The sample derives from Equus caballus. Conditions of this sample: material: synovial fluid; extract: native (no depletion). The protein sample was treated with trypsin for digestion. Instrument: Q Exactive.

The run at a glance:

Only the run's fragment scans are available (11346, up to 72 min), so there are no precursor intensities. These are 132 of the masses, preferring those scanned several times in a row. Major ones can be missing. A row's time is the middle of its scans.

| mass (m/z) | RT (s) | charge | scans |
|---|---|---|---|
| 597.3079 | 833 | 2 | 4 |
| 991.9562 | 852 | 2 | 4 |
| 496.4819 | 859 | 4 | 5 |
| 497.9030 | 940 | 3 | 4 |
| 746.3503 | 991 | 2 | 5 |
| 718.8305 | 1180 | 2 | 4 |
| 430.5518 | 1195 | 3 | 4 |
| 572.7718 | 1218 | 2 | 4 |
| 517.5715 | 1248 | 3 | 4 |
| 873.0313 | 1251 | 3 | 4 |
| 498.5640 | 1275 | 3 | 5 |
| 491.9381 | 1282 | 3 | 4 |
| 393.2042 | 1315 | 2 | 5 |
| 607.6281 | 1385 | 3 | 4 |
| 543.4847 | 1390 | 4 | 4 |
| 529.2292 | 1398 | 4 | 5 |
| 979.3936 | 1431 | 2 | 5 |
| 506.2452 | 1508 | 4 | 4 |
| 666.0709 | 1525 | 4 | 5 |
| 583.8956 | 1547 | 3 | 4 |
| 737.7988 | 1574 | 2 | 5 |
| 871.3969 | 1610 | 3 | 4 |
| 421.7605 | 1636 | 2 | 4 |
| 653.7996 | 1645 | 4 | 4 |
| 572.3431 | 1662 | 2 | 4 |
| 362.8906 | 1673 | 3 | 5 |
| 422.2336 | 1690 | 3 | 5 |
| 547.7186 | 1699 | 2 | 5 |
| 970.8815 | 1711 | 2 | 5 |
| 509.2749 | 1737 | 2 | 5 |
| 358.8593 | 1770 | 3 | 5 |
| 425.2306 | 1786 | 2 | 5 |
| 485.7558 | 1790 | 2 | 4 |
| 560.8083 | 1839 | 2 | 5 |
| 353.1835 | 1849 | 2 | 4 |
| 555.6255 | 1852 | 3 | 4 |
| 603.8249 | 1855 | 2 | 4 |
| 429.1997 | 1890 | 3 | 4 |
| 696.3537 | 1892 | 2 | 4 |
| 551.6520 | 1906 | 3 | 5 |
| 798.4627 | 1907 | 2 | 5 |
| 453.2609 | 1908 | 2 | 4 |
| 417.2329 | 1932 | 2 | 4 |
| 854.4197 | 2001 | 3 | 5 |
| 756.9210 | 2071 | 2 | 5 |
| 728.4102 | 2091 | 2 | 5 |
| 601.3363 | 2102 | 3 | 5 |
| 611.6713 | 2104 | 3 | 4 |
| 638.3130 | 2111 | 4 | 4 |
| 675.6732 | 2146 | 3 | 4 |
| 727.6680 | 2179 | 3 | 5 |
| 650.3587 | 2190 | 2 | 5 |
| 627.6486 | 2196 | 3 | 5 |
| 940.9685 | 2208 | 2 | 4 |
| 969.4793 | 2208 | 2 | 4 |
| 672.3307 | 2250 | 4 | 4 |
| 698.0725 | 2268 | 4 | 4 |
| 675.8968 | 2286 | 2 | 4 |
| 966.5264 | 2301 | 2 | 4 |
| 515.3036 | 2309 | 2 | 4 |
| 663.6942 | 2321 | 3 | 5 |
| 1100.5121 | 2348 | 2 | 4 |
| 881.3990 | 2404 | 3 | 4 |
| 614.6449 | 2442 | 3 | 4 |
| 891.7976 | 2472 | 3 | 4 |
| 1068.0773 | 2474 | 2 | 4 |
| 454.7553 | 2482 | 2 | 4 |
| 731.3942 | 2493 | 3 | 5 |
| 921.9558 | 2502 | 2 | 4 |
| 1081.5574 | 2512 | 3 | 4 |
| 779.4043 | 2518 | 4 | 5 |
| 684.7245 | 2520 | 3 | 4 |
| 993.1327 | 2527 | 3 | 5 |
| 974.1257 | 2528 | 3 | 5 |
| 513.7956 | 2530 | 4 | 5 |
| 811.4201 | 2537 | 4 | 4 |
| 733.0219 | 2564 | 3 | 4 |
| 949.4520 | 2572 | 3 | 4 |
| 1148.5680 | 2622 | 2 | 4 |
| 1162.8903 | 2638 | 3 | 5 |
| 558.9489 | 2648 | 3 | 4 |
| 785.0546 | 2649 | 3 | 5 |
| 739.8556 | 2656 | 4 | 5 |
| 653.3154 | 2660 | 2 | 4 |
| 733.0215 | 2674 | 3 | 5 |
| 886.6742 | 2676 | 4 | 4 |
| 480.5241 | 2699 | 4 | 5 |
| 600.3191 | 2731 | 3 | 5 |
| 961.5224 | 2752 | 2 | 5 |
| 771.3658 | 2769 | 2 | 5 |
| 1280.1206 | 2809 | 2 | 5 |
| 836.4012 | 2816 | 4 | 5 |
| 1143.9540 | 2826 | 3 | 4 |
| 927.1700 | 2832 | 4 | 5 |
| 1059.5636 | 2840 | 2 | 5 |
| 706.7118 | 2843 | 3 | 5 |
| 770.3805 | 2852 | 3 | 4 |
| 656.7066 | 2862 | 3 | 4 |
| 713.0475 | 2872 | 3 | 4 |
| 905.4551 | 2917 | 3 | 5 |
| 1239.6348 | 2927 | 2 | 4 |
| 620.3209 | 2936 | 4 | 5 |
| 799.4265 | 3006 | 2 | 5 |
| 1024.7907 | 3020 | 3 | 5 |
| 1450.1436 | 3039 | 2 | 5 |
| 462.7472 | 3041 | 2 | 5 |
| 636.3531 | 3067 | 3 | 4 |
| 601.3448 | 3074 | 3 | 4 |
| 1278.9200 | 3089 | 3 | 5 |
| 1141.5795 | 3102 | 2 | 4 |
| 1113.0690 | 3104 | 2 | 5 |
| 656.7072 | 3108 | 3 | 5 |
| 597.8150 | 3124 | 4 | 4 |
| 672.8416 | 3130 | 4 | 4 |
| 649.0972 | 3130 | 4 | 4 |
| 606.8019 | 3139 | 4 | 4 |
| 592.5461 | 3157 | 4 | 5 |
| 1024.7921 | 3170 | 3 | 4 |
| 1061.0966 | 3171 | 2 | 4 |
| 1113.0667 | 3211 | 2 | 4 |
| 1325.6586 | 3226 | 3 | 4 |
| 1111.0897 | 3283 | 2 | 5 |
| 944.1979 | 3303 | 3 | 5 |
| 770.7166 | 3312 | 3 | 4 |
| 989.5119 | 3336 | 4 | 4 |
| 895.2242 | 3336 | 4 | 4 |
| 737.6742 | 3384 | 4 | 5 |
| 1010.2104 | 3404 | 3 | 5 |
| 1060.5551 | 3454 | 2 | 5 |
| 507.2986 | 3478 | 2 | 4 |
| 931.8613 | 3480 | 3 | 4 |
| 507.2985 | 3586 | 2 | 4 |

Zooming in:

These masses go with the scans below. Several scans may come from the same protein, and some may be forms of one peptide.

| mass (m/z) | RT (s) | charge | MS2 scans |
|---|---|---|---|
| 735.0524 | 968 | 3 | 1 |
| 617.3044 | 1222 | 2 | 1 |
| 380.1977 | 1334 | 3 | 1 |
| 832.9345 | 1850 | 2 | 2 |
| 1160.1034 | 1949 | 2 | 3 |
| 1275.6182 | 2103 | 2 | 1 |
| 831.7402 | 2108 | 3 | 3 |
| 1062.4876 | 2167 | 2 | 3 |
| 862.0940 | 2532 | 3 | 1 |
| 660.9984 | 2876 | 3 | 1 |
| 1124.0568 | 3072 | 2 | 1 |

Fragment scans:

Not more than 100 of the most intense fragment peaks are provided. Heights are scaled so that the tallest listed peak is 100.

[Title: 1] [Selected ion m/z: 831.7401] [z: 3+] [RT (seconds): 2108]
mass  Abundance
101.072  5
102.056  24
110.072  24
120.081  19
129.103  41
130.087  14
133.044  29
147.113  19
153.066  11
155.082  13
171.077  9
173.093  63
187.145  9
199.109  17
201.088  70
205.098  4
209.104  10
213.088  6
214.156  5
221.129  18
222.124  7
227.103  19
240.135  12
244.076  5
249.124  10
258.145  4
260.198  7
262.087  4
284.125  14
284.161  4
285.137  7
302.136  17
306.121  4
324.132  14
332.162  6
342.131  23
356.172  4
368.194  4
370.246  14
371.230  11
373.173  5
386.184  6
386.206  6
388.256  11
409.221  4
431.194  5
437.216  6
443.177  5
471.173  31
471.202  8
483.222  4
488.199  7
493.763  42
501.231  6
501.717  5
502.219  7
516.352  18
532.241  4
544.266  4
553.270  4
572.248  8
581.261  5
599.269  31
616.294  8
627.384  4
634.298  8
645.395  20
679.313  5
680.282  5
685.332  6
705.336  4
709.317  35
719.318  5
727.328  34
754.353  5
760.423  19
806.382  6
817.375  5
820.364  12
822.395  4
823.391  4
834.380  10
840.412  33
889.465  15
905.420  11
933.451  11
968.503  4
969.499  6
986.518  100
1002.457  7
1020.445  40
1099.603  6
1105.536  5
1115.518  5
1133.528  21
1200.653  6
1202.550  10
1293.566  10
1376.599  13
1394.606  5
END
Ions assigned:
101.072 immonium Q
102.056 immonium E
110.072 immonium H
120.081 immonium F
129.103 y1-H2O
130.087 y1-NH3
133.044 immonium C(cam)
147.113 y1
173.093 a2
199.109 int(PE-CO)
201.088 b2
209.104 int(HA)
221.129 int(TF-CO)
227.103 int(PE)
240.135 int(EK-H2O)
244.076 int(C(cam)T-H2O)
249.124 int(TF)
258.145 int(EK)
260.198 y2
262.087 int(C(cam)T)
284.125 b3-H2O
285.137 int(FH)
302.136 b3
324.132 int(HAD)
342.131 int(PED)
356.172 int(FHA)
368.194 int(EKQ-H2O)
370.246 y3-H2O
371.230 y3-NH3
373.173 int(DEK)
386.184 int(TFH)
386.206 int(EKQ)
388.256 y3
431.194 b4-H2O
437.216 int(HADI)
471.173 int(PEDE)
471.202 int(FHAD)
493.763 y8 2+
501.231 int(DEKQ)
501.717 b9-H2O 2+
502.219 int(EDEK)
516.352 y4
532.241 b5-H2O
599.269 int(PEDEK)
627.384 y5-H2O
645.395 y5
679.313 b6-H2O
727.328 int(PEDEKQ)
754.353 b13 2+
760.423 y6
806.382 a7
834.380 b7
889.465 y7
905.420 b8
968.503 y8-H2O
969.499 y8-NH3
986.518 y8
1020.445 b9
1099.603 y9
1105.536 a10
1115.518 b10-H2O
1133.528 b10
1200.653 y10
1293.566 b11
1376.599 b12-H2O
1394.606 b12
Assignment: AETFTFHADIC(cam)TLPEDEKQIK (prob. 0.99)

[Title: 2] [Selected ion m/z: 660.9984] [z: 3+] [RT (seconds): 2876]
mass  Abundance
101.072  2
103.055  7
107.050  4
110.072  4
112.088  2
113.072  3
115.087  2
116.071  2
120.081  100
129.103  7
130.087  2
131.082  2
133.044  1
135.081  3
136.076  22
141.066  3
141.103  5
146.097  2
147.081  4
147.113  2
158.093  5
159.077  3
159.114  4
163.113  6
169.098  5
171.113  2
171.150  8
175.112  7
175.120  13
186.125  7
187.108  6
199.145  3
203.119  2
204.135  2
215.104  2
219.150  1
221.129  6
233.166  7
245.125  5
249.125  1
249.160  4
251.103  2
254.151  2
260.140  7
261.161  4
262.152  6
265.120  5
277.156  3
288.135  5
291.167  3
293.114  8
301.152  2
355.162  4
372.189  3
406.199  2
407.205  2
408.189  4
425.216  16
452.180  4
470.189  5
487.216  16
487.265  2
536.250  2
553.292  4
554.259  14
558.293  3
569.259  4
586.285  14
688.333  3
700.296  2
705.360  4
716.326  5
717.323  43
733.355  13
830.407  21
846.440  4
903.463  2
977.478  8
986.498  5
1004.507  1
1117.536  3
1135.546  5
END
Ions assigned:
112.088 immonium R-NH3
120.081 immonium F
131.082 int(GT-CO)
136.076 immonium Y
141.066 int(GT-H2O)
158.093 y1-NH3
159.077 int(GT)
171.113 int(LG)
175.120 y1
187.108 int(DV-CO)
215.104 int(DV)
221.129 int(TF-CO)
233.166 int(FL-CO)
245.125 y2-NH3
249.125 int(TF)
249.160 int(LY-CO)
251.103 int(YS)
261.161 int(FL)
262.152 y2
265.120 int(YE-CO)
277.156 int(LY)
293.114 int(YE)
355.162 b3-NH3
372.189 b3
406.199 int(LYE)
407.205 y3-H2O
408.189 y3-NH3
425.216 y3
470.189 b4-NH3
487.216 b4
536.250 y4-H2O
554.259 y4
558.293 a5
569.259 b5-NH3
586.285 b5
700.296 y5-NH3
705.360 b12-H2O 2+
716.326 b6-NH3
717.323 y5
733.355 b6
830.407 y6
846.440 b7
903.463 b8
977.478 y7
986.498 b9-H2O
1004.507 b9
1117.536 y9-H2O
1135.546 y9
Assignment: (cam)-DAKDVFLGTFLYEYSR (prob. 0.70); alternatively something unlisted (prob. 0.30)

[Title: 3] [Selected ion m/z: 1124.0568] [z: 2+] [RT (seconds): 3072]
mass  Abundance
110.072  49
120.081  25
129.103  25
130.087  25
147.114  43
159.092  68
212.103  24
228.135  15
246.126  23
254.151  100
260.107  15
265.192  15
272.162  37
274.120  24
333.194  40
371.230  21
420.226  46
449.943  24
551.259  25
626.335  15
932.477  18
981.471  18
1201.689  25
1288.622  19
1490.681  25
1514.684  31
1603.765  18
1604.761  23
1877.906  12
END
Ions assigned:
120.081 immonium F
129.103 y1-H2O
130.087 y1-NH3
147.114 y1
159.092 immonium W
246.126 int(SW-CO)
254.151 b3-H2O
260.107 int(VC(cam))
272.162 b3
274.120 int(SW)
333.194 y2
371.230 b4
420.226 y3
626.335 b6-H2O
1288.622 y11
1490.681 y13
1514.684 b14
1603.765 y14
1604.761 y14 13C
Assignment: ATVVC(cam)LISDFSPSDLTVSWK and a sodium ion in place of a proton (+21.982 Da), position not fixed by the fragments (prob. 0.40); alternatively something unlisted (prob. 0.60)

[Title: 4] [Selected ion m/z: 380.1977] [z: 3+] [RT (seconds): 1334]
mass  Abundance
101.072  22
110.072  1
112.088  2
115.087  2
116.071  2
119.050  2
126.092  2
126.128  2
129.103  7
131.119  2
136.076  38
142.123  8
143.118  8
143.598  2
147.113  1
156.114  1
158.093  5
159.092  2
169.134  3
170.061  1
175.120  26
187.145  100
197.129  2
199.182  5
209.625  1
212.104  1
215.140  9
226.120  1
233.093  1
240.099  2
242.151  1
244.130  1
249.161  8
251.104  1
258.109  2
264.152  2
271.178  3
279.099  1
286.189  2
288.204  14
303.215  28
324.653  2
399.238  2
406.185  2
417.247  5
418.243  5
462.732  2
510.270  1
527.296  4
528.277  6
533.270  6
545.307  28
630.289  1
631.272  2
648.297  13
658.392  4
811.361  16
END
Ions assigned: no ion series assigned
Assignment: unidentified

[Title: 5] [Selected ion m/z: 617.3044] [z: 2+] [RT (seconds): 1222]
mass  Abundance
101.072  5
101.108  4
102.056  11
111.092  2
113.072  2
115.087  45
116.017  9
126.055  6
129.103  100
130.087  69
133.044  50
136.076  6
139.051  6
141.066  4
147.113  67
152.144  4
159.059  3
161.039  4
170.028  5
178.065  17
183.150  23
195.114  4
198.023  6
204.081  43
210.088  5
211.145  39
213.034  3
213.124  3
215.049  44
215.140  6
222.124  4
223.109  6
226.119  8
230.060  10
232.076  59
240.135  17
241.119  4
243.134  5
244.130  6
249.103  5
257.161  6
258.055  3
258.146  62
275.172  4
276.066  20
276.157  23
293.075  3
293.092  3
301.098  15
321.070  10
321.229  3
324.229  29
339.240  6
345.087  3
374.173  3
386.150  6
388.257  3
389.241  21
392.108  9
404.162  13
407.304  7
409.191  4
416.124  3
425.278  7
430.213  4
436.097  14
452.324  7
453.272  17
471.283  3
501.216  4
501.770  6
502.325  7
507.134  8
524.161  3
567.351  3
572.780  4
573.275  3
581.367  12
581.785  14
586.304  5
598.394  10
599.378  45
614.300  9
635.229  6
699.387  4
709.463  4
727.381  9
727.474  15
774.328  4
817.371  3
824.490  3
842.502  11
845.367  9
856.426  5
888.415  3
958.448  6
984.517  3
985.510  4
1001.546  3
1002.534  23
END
Ions assigned:
101.108 immonium K
129.103 y1-H2O
130.087 y1-NH3
133.044 immonium C(cam)
147.113 y1
204.081 a2
232.076 b2
258.146 y2-H2O
276.157 y2
324.229 int(PLL)
339.240 int(KPL)
389.241 y3
392.108 b3
404.162 int(C(cam)DK)
436.097 int(C(cam)C(cam)D)
452.324 int(KPLL)
453.272 int(PLLQ(deam))
501.216 int(C(cam)DKP)
501.770 y8 2+
502.325 y4
507.134 b4
572.780 y9-H2O 2+
573.275 y9-NH3 2+
581.785 y9 2+
599.378 y5
635.229 b5
727.474 y6
817.371 a7
824.490 y7-H2O
842.502 y7
845.367 b7
958.448 b8
984.517 y8-H2O
985.510 y8-NH3
1002.534 y8
Assignment: AC(cam)C(cam)DKPLLQ(deam)K (prob. 0.99)

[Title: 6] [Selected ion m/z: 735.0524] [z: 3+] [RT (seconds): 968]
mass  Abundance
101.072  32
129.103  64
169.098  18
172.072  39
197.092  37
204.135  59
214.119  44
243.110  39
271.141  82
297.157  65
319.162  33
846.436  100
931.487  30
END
Ions assigned:
101.072 immonium Q
129.103 y1-H2O
172.072 int(NG)
197.092 b2-NH3
204.135 y2
214.119 b2
243.110 int(NGA)
271.141 b3
319.162 y3
846.436 y8
931.487 y18 2+
Assignment: VNGAATTQGVQTTKPSKQSN(deam)GK (prob. 0.90)

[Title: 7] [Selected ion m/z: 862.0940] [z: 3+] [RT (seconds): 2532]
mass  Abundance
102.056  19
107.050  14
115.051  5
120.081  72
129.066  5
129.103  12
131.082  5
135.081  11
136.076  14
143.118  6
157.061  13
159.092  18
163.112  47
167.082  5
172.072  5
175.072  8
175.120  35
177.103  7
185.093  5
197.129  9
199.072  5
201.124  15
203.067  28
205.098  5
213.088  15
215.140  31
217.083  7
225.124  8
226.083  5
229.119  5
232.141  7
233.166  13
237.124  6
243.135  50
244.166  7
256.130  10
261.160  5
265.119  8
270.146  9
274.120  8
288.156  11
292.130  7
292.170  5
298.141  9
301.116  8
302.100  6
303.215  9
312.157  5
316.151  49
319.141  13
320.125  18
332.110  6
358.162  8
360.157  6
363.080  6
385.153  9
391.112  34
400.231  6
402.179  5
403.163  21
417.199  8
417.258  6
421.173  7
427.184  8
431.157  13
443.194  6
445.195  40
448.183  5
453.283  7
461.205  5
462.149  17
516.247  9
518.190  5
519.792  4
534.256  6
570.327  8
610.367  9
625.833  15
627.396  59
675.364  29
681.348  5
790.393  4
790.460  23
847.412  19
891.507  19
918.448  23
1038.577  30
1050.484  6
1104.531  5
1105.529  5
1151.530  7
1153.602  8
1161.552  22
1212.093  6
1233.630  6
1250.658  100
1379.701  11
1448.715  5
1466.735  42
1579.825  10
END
Ions assigned:
102.056 immonium E
120.081 immonium F
136.076 immonium Y
172.072 int(NG)
175.072 a2
175.120 y1
177.103 int(GF-CO)
185.093 int(PD-CO)
199.072 int(SE-H2O)
201.124 int(IS)
203.067 b2
205.098 int(GF)
213.088 int(PD)
215.140 int(IE-CO)
217.083 int(SE)
225.124 int(IE-H2O)
229.119 int(DI)
233.166 int(FI-CO)
237.124 int(TY-CO)
243.135 int(IE)
261.160 int(FI)
265.119 int(TY)
288.156 a3
298.141 b3-H2O
301.116 int(ENG)
303.215 y2
316.151 b3
319.141 int(NGF)
358.162 int(DIE)
360.157 int(PDF)
400.231 y3-NH3
417.199 a4
417.258 y3
427.184 b4-H2O
445.195 b4
448.183 int(ENGF)
453.283 int(PLNK)
461.205 int(PDFT)
519.792 y8 2+
610.367 y5-NH3
625.833 y10 2+
627.396 y5
681.348 y11-H2O 2+
790.460 y6
891.507 y7
1038.577 y8
1153.602 y9
1233.630 y10-NH3
1250.658 y10
1379.701 y11
1448.715 y12-H2O
1466.735 y12
1579.825 y13
Assignment: SDIEIENGFISEPDFTYPLNKR (prob. 0.99)

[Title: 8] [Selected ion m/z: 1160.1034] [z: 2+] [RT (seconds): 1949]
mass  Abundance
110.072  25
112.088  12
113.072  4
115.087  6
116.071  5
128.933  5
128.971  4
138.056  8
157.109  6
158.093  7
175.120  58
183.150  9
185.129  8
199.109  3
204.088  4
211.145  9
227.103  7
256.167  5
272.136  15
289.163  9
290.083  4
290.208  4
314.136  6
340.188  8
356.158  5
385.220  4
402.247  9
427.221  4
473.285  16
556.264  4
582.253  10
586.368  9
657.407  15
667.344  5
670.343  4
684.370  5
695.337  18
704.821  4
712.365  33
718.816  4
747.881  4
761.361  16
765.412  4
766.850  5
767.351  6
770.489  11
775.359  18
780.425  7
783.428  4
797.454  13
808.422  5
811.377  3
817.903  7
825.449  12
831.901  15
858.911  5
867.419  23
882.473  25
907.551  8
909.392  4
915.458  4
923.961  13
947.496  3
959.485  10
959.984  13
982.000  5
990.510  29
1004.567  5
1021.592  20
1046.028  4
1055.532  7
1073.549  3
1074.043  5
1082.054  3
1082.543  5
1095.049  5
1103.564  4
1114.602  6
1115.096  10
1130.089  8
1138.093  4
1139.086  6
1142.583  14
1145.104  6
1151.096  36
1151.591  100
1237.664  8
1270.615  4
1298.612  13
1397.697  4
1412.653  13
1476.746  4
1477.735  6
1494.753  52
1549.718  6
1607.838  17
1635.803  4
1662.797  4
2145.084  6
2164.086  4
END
Ions assigned:
110.072 immonium H
112.088 immonium R-NH3
157.109 y1-H2O
158.093 y1-NH3
175.120 y1
183.150 a2
185.129 int(LA)
199.109 int(PE-CO)
211.145 b2
227.103 int(PE)
256.167 int(ALA)
272.136 y2-NH3
289.163 y2
314.136 int(PES)
340.188 b3
385.220 y3-NH3
402.247 y3
427.221 b4
473.285 y4
556.264 b5
586.368 y5
657.407 y6
684.370 a6
695.337 b6-NH3
712.365 b6
747.881 y13 2+
766.850 b13-NH3 2+
767.351 b13-NH3 2+ 13C
770.489 y7
775.359 b13 2+
797.454 a7
808.422 b7-NH3
825.449 b7
831.901 b14 2+
858.911 b15-NH3 2+
867.419 b15 2+
882.473 y15 2+
907.551 y8
915.458 b16-NH3 2+
923.961 b16 2+
959.485 b17 2+
959.984 b17 2+ 13C
982.000 y17-NH3 2+
990.510 y17 2+
1004.567 y9-NH3
1021.592 y9
1046.028 y18-H2O 2+
1082.543 b9
1095.049 y19-NH3 2+
1103.564 y19 2+
1151.096 parent-H2O 2+
1151.591 parent-NH3 2+
1237.664 y11
1270.615 a11
1298.612 b11
1397.697 y12
1412.653 b12
1476.746 y13-H2O
1477.735 y13-NH3
1494.753 y13
1549.718 b13
1607.838 y14
1662.797 b14
2145.084 b19
Assignment: LPESERLPC(cam)SENHLALALNR (prob. 0.99)

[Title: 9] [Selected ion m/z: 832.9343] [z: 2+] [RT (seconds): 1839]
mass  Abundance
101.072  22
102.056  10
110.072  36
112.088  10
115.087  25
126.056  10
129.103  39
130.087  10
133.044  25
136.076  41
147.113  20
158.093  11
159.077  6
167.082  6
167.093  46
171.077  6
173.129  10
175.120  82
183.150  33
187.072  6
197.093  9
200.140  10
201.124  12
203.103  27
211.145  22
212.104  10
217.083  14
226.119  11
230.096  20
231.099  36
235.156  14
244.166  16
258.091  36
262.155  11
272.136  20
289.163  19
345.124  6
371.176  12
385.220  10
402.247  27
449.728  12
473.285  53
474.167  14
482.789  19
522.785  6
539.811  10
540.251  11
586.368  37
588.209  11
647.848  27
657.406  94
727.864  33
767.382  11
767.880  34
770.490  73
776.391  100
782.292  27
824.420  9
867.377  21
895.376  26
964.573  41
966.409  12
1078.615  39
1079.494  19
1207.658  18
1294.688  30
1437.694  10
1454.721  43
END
Relative to scan 8, the neutral mass is about 654.34 Da lighter. Recurring here: scan 8's b2, y1, y2, y3, y4, y5, y6 and y7. Moved by the same mass, divided by the ion's charge: that scan's b13 to 895.376 (b7 here), b15 2+ to 540.251 (b9 2+ here), y19 2+ to 776.391 (y13 2+ here).
Ions assigned:
102.056 immonium E
110.072 immonium H
112.088 immonium R-NH3
133.044 immonium C(cam)
158.093 y1-NH3
175.120 y1
183.150 a2
211.145 b2
217.083 int(SE)
230.096 int(PC(cam)-CO)
258.091 int(PC(cam))
272.136 y2-NH3
289.163 y2
345.124 int(PC(cam)S)
371.176 b3
385.220 y3-NH3
402.247 y3
473.285 y4
474.167 int(PC(cam)SE)
482.789 y8 2+
539.811 y9 2+
540.251 b9 2+
586.368 y5
588.209 int(PC(cam)SEN)
647.848 y11 2+
657.406 y6
727.864 y12 2+
767.382 y13-H2O 2+
767.880 y13-NH3 2+
770.490 y7
776.391 y13 2+
782.292 int(PC(cam)SENH(cam))
824.420 parent-NH3 2+
867.377 a7
895.376 b7
964.573 y8
1078.615 y9
1079.494 b9
1207.658 y10
1294.688 y11
1437.694 y12-NH3
1454.721 y12
Assignment: LPC(cam)SENH(cam)LALALNR (prob. 0.90)

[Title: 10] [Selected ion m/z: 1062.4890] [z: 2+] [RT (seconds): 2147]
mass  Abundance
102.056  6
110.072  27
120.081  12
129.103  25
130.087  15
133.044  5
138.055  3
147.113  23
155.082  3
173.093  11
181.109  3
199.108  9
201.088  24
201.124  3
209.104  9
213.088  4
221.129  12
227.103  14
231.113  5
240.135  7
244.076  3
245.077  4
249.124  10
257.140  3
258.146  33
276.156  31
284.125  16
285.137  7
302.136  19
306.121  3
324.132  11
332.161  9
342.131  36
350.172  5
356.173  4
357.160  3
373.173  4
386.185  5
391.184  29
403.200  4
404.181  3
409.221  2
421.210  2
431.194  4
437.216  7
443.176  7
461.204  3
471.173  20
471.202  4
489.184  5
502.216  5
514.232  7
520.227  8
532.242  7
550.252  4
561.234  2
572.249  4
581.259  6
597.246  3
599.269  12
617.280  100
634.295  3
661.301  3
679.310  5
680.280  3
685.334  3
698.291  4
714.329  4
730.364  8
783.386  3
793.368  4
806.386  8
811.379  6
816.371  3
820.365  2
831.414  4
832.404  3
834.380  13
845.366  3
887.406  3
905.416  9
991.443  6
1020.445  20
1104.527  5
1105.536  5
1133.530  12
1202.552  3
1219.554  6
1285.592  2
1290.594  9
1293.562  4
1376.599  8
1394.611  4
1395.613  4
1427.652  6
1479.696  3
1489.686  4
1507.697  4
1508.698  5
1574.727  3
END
Relative to scan 1, this peptide measures about 369.24 Da lighter. Shared peaks include that scan's b3, b7, b8, b9, b10, b11, b12 and y1. Moved by the same mass: scan 1's y5 to 276.156 (y2 here), y6 to 391.184 (y3 here), y7 to 520.227 (y4 here), y8 to 617.280 (y5 here), y9 to 730.364 (y6 here).
Ions assigned:
102.056 immonium E
110.072 immonium H
120.081 immonium F
129.103 y1-H2O
130.087 y1-NH3
133.044 immonium C(cam)
147.113 y1
173.093 a2
181.109 int(HA-CO)
199.108 int(PE-CO)
201.088 b2
209.104 int(HA)
221.129 int(TF-CO)
227.103 int(PE)
231.113 int(TF-H2O)
245.077 int(ED)
249.124 int(TF)
257.140 int(FH-CO)
258.146 y2-H2O
276.156 y2
284.125 b3-H2O
285.137 int(FH)
302.136 b3
324.132 int(HAD)
332.161 int(TFT-H2O)
342.131 int(PED)
350.172 int(TFT)
356.173 int(FHA)
373.173 y3-H2O
386.185 int(TFH)
391.184 y3
431.194 b4-H2O
437.216 int(HADI)
471.173 int(PEDE)
471.202 int(FHAD)
502.216 y4-H2O
520.227 y4
532.242 b5-H2O
550.252 b5
599.269 y5-H2O
617.280 y5
679.310 b6-H2O
714.329 y12 2+
730.364 y6
806.386 a7
816.371 b7-H2O
831.414 y7
834.380 b7
887.406 b8-H2O
905.416 b8
991.443 y8
1020.445 b9
1104.527 y9
1105.536 a10
1133.530 b10
1219.554 y10
1290.594 y11
1293.562 b11
1376.599 b12-H2O
1394.611 b12
1395.613 b12 13C
1427.652 y12
1479.696 a13
1489.686 b13-H2O
1507.697 b13
1508.698 b13 13C
1574.727 y13
Assignment: AETFTFHADIC(cam)TLPEDEK (prob. 0.99)

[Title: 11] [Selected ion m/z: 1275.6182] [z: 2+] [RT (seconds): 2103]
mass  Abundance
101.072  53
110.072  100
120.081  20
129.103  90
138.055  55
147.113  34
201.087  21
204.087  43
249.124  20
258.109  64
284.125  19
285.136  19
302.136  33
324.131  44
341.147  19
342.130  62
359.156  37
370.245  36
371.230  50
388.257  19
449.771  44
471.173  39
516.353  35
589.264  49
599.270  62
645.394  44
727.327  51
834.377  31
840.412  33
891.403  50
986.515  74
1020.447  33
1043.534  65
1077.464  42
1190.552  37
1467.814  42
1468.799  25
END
Ions assigned:
101.072 a1
110.072 immonium H
120.081 immonium F
129.103 y1-H2O
147.113 y1
249.124 int(TF)
258.109 b2
285.136 int(FH)
324.131 int(HAD)
341.147 b3-H2O
342.130 int(PED)
359.156 b3
370.245 y3-H2O
371.230 y3-NH3
388.257 y3
471.173 int(PEDE)
516.353 y4
589.264 b5-H2O
599.270 int(PEDEK)
645.394 y5
727.327 int(PEDEKQ)
891.403 b7
986.515 y8
1077.464 b9
1190.552 b10
Assignment: (cam)-AETFTFHADIC(cam)TLPEDEKQIK (prob. 0.45); alternatively AE(cam)TFTFHADIC(cam)TLPEDEKQIK (prob. 0.10); alternatively AETFTFH(cam)ADIC(cam)TLPEDEKQIK (prob. 0.10); alternatively something unlisted (prob. 0.35)
The peaks do not settle the modification site.

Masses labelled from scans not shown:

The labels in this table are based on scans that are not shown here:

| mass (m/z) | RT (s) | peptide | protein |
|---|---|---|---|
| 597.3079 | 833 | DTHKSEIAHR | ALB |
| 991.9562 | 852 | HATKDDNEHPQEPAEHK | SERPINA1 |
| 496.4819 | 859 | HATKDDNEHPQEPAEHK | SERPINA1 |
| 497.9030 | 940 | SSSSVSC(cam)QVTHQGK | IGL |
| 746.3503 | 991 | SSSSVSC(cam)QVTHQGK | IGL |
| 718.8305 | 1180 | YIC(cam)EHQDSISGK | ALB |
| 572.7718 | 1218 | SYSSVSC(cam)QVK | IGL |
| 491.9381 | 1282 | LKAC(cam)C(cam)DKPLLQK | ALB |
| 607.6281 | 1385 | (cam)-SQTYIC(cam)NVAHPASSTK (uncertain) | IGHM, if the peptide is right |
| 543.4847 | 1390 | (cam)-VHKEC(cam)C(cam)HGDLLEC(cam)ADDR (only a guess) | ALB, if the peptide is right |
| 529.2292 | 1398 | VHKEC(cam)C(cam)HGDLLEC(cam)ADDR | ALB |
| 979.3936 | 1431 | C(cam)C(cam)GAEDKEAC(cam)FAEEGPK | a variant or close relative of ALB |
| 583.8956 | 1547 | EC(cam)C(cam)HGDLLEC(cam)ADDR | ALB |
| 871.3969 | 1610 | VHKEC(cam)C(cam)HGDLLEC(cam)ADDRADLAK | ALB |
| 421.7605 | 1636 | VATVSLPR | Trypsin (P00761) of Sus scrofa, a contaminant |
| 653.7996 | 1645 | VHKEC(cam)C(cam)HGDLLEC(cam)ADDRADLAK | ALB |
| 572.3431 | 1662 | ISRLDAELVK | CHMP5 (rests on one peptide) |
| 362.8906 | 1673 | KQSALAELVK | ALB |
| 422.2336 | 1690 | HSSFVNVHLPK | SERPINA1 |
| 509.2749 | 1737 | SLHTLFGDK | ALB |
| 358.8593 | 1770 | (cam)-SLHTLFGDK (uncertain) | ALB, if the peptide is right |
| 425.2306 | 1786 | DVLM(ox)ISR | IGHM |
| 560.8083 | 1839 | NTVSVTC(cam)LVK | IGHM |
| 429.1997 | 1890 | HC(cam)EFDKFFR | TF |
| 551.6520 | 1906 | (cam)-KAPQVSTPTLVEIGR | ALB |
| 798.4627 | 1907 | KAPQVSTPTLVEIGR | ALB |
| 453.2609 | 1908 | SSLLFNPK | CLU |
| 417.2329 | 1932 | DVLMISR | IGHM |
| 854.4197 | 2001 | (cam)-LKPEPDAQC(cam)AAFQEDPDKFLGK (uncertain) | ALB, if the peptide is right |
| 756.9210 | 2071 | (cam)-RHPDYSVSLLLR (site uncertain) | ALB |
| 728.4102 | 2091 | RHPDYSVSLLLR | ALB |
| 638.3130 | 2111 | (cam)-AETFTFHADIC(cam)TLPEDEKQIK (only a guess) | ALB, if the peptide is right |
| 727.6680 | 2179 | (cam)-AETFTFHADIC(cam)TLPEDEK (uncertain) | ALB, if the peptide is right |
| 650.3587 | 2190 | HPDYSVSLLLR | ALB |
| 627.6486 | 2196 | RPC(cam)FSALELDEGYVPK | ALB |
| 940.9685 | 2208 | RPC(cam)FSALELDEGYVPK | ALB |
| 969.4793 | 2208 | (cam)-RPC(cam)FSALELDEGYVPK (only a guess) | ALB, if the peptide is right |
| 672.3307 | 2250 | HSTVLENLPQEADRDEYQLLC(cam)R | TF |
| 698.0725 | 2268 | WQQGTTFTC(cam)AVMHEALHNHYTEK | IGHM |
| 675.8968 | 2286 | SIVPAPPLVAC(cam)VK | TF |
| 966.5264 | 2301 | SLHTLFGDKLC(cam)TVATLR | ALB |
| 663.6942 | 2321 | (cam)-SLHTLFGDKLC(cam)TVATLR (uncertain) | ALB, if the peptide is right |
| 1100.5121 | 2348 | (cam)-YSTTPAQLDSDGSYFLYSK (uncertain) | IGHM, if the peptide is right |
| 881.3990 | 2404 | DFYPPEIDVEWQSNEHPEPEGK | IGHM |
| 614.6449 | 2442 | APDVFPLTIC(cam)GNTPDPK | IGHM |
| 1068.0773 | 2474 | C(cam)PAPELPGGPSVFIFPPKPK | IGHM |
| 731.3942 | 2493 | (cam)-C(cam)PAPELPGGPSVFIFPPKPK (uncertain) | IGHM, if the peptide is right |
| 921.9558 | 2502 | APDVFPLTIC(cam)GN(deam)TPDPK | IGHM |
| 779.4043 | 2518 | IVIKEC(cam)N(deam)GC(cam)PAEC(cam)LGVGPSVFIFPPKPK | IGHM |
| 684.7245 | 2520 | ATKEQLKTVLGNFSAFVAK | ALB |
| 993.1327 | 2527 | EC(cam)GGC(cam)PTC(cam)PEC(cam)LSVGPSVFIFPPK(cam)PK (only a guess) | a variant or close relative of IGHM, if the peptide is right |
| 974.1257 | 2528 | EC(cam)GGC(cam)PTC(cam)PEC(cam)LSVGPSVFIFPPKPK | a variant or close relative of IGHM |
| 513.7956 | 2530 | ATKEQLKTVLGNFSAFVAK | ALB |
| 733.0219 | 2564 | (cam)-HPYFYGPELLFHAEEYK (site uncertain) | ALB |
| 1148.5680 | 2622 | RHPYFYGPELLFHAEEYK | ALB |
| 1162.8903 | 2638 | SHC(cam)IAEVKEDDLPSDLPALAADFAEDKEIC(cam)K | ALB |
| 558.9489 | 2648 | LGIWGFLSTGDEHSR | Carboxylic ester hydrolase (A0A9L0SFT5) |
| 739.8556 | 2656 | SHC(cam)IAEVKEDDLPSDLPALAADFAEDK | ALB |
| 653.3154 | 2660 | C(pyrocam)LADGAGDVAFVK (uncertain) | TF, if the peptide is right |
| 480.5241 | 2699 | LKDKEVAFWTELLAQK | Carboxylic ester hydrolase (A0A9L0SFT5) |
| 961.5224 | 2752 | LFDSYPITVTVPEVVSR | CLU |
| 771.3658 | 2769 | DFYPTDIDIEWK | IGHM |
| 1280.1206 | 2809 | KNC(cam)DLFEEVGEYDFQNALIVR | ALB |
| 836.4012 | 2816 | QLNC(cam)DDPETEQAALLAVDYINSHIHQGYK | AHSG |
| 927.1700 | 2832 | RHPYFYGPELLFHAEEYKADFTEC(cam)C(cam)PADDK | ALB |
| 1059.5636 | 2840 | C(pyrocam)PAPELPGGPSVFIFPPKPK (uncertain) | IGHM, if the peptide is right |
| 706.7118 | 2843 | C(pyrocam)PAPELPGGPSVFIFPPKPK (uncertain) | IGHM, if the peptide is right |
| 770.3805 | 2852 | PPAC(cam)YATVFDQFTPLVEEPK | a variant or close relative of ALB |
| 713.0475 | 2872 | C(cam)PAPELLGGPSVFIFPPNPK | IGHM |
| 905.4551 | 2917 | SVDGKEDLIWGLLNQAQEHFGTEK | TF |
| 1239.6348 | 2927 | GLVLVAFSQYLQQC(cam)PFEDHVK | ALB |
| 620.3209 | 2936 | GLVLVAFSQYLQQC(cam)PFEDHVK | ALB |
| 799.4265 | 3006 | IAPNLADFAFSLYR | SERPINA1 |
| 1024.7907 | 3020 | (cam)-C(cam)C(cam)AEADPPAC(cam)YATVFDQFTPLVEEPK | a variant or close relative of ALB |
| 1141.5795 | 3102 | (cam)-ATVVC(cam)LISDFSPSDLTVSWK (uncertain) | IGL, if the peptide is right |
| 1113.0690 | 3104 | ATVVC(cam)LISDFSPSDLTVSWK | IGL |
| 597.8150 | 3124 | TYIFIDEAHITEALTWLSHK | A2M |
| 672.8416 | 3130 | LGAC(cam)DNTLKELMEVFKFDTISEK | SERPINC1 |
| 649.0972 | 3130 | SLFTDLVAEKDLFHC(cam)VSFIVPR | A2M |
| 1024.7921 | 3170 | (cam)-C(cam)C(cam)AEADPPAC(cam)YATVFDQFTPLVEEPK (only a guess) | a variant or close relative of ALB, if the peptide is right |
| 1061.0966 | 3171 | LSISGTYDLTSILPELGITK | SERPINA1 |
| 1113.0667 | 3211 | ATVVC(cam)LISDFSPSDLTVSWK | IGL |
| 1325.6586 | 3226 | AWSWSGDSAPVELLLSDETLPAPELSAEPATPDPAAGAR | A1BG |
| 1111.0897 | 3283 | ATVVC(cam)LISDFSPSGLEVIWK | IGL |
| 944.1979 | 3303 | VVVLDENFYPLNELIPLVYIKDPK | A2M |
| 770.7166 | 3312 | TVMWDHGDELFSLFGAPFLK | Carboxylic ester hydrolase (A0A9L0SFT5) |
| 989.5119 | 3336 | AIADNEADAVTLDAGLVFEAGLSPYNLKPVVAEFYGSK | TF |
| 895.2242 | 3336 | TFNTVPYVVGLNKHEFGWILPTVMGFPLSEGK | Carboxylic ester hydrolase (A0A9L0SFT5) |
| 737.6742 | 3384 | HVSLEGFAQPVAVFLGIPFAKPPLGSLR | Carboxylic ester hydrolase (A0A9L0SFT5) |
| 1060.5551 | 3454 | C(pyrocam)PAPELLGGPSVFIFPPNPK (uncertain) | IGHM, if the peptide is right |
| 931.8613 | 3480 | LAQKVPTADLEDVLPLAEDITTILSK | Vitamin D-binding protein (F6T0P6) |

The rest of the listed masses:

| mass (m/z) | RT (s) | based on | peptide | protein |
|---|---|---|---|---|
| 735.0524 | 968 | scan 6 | VNGAATTQGVQTTKPSKQSN(deam)GK | IGL |
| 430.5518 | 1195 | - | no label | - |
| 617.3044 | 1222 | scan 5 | AC(cam)C(cam)DKPLLQ(deam)K | ALB |
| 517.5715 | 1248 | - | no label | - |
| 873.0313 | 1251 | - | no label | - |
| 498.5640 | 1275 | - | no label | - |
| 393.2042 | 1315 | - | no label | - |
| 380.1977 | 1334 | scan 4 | no label | - |
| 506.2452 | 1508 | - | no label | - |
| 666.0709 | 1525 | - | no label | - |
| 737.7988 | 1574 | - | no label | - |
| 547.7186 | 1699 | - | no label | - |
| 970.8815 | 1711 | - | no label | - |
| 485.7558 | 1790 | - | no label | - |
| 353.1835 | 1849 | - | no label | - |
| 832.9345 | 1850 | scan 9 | LPC(cam)SENH(cam)LALALNR | ALB |
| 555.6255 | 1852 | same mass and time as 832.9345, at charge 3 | LPC(cam)SENH(cam)LALALNR | ALB |
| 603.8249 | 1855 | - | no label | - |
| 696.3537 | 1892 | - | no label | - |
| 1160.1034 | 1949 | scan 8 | LPESERLPC(cam)SENHLALALNR | ALB |
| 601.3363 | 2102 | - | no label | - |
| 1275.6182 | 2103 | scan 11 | (cam)-AETFTFHADIC(cam)TLPEDEKQIK (only a guess) | ALB, if the peptide is right |
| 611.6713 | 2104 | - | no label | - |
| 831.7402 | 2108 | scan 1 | AETFTFHADIC(cam)TLPEDEKQIK | ALB |
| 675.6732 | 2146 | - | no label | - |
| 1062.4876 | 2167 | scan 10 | AETFTFHADIC(cam)TLPEDEK | ALB |
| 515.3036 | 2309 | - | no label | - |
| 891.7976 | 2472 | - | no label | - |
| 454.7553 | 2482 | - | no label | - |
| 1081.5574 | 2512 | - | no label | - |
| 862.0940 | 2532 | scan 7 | SDIEIENGFISEPDFTYPLNKR | CFH |
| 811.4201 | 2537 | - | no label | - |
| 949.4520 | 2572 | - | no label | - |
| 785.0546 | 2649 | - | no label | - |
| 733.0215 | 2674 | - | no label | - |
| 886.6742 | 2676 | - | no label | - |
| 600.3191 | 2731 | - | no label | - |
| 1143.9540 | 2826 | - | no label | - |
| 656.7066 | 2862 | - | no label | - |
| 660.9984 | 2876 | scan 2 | (cam)-DAKDVFLGTFLYEYSR (uncertain) | ALB, if the peptide is right |
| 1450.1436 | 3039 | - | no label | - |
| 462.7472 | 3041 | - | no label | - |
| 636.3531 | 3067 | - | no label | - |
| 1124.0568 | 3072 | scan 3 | ATVVC(cam)LISDFSPSDLTVSWK and a sodium ion in place of a proton (+21.982 Da), position not fixed by the fragments (only a guess) | IGL, if the peptide is right |
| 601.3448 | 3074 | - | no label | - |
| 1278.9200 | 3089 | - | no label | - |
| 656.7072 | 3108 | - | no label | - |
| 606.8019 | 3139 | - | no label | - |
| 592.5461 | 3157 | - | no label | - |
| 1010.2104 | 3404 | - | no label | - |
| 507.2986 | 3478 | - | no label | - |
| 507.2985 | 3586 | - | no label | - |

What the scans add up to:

- Scans 1, 5, 8, 9 and 10: 5 peptides of Albumin (ALB, P35747). These scans cover residues 300-309, 463-482 and 527-547 of its 607 residues. Scans 2 and 11 may belong here too.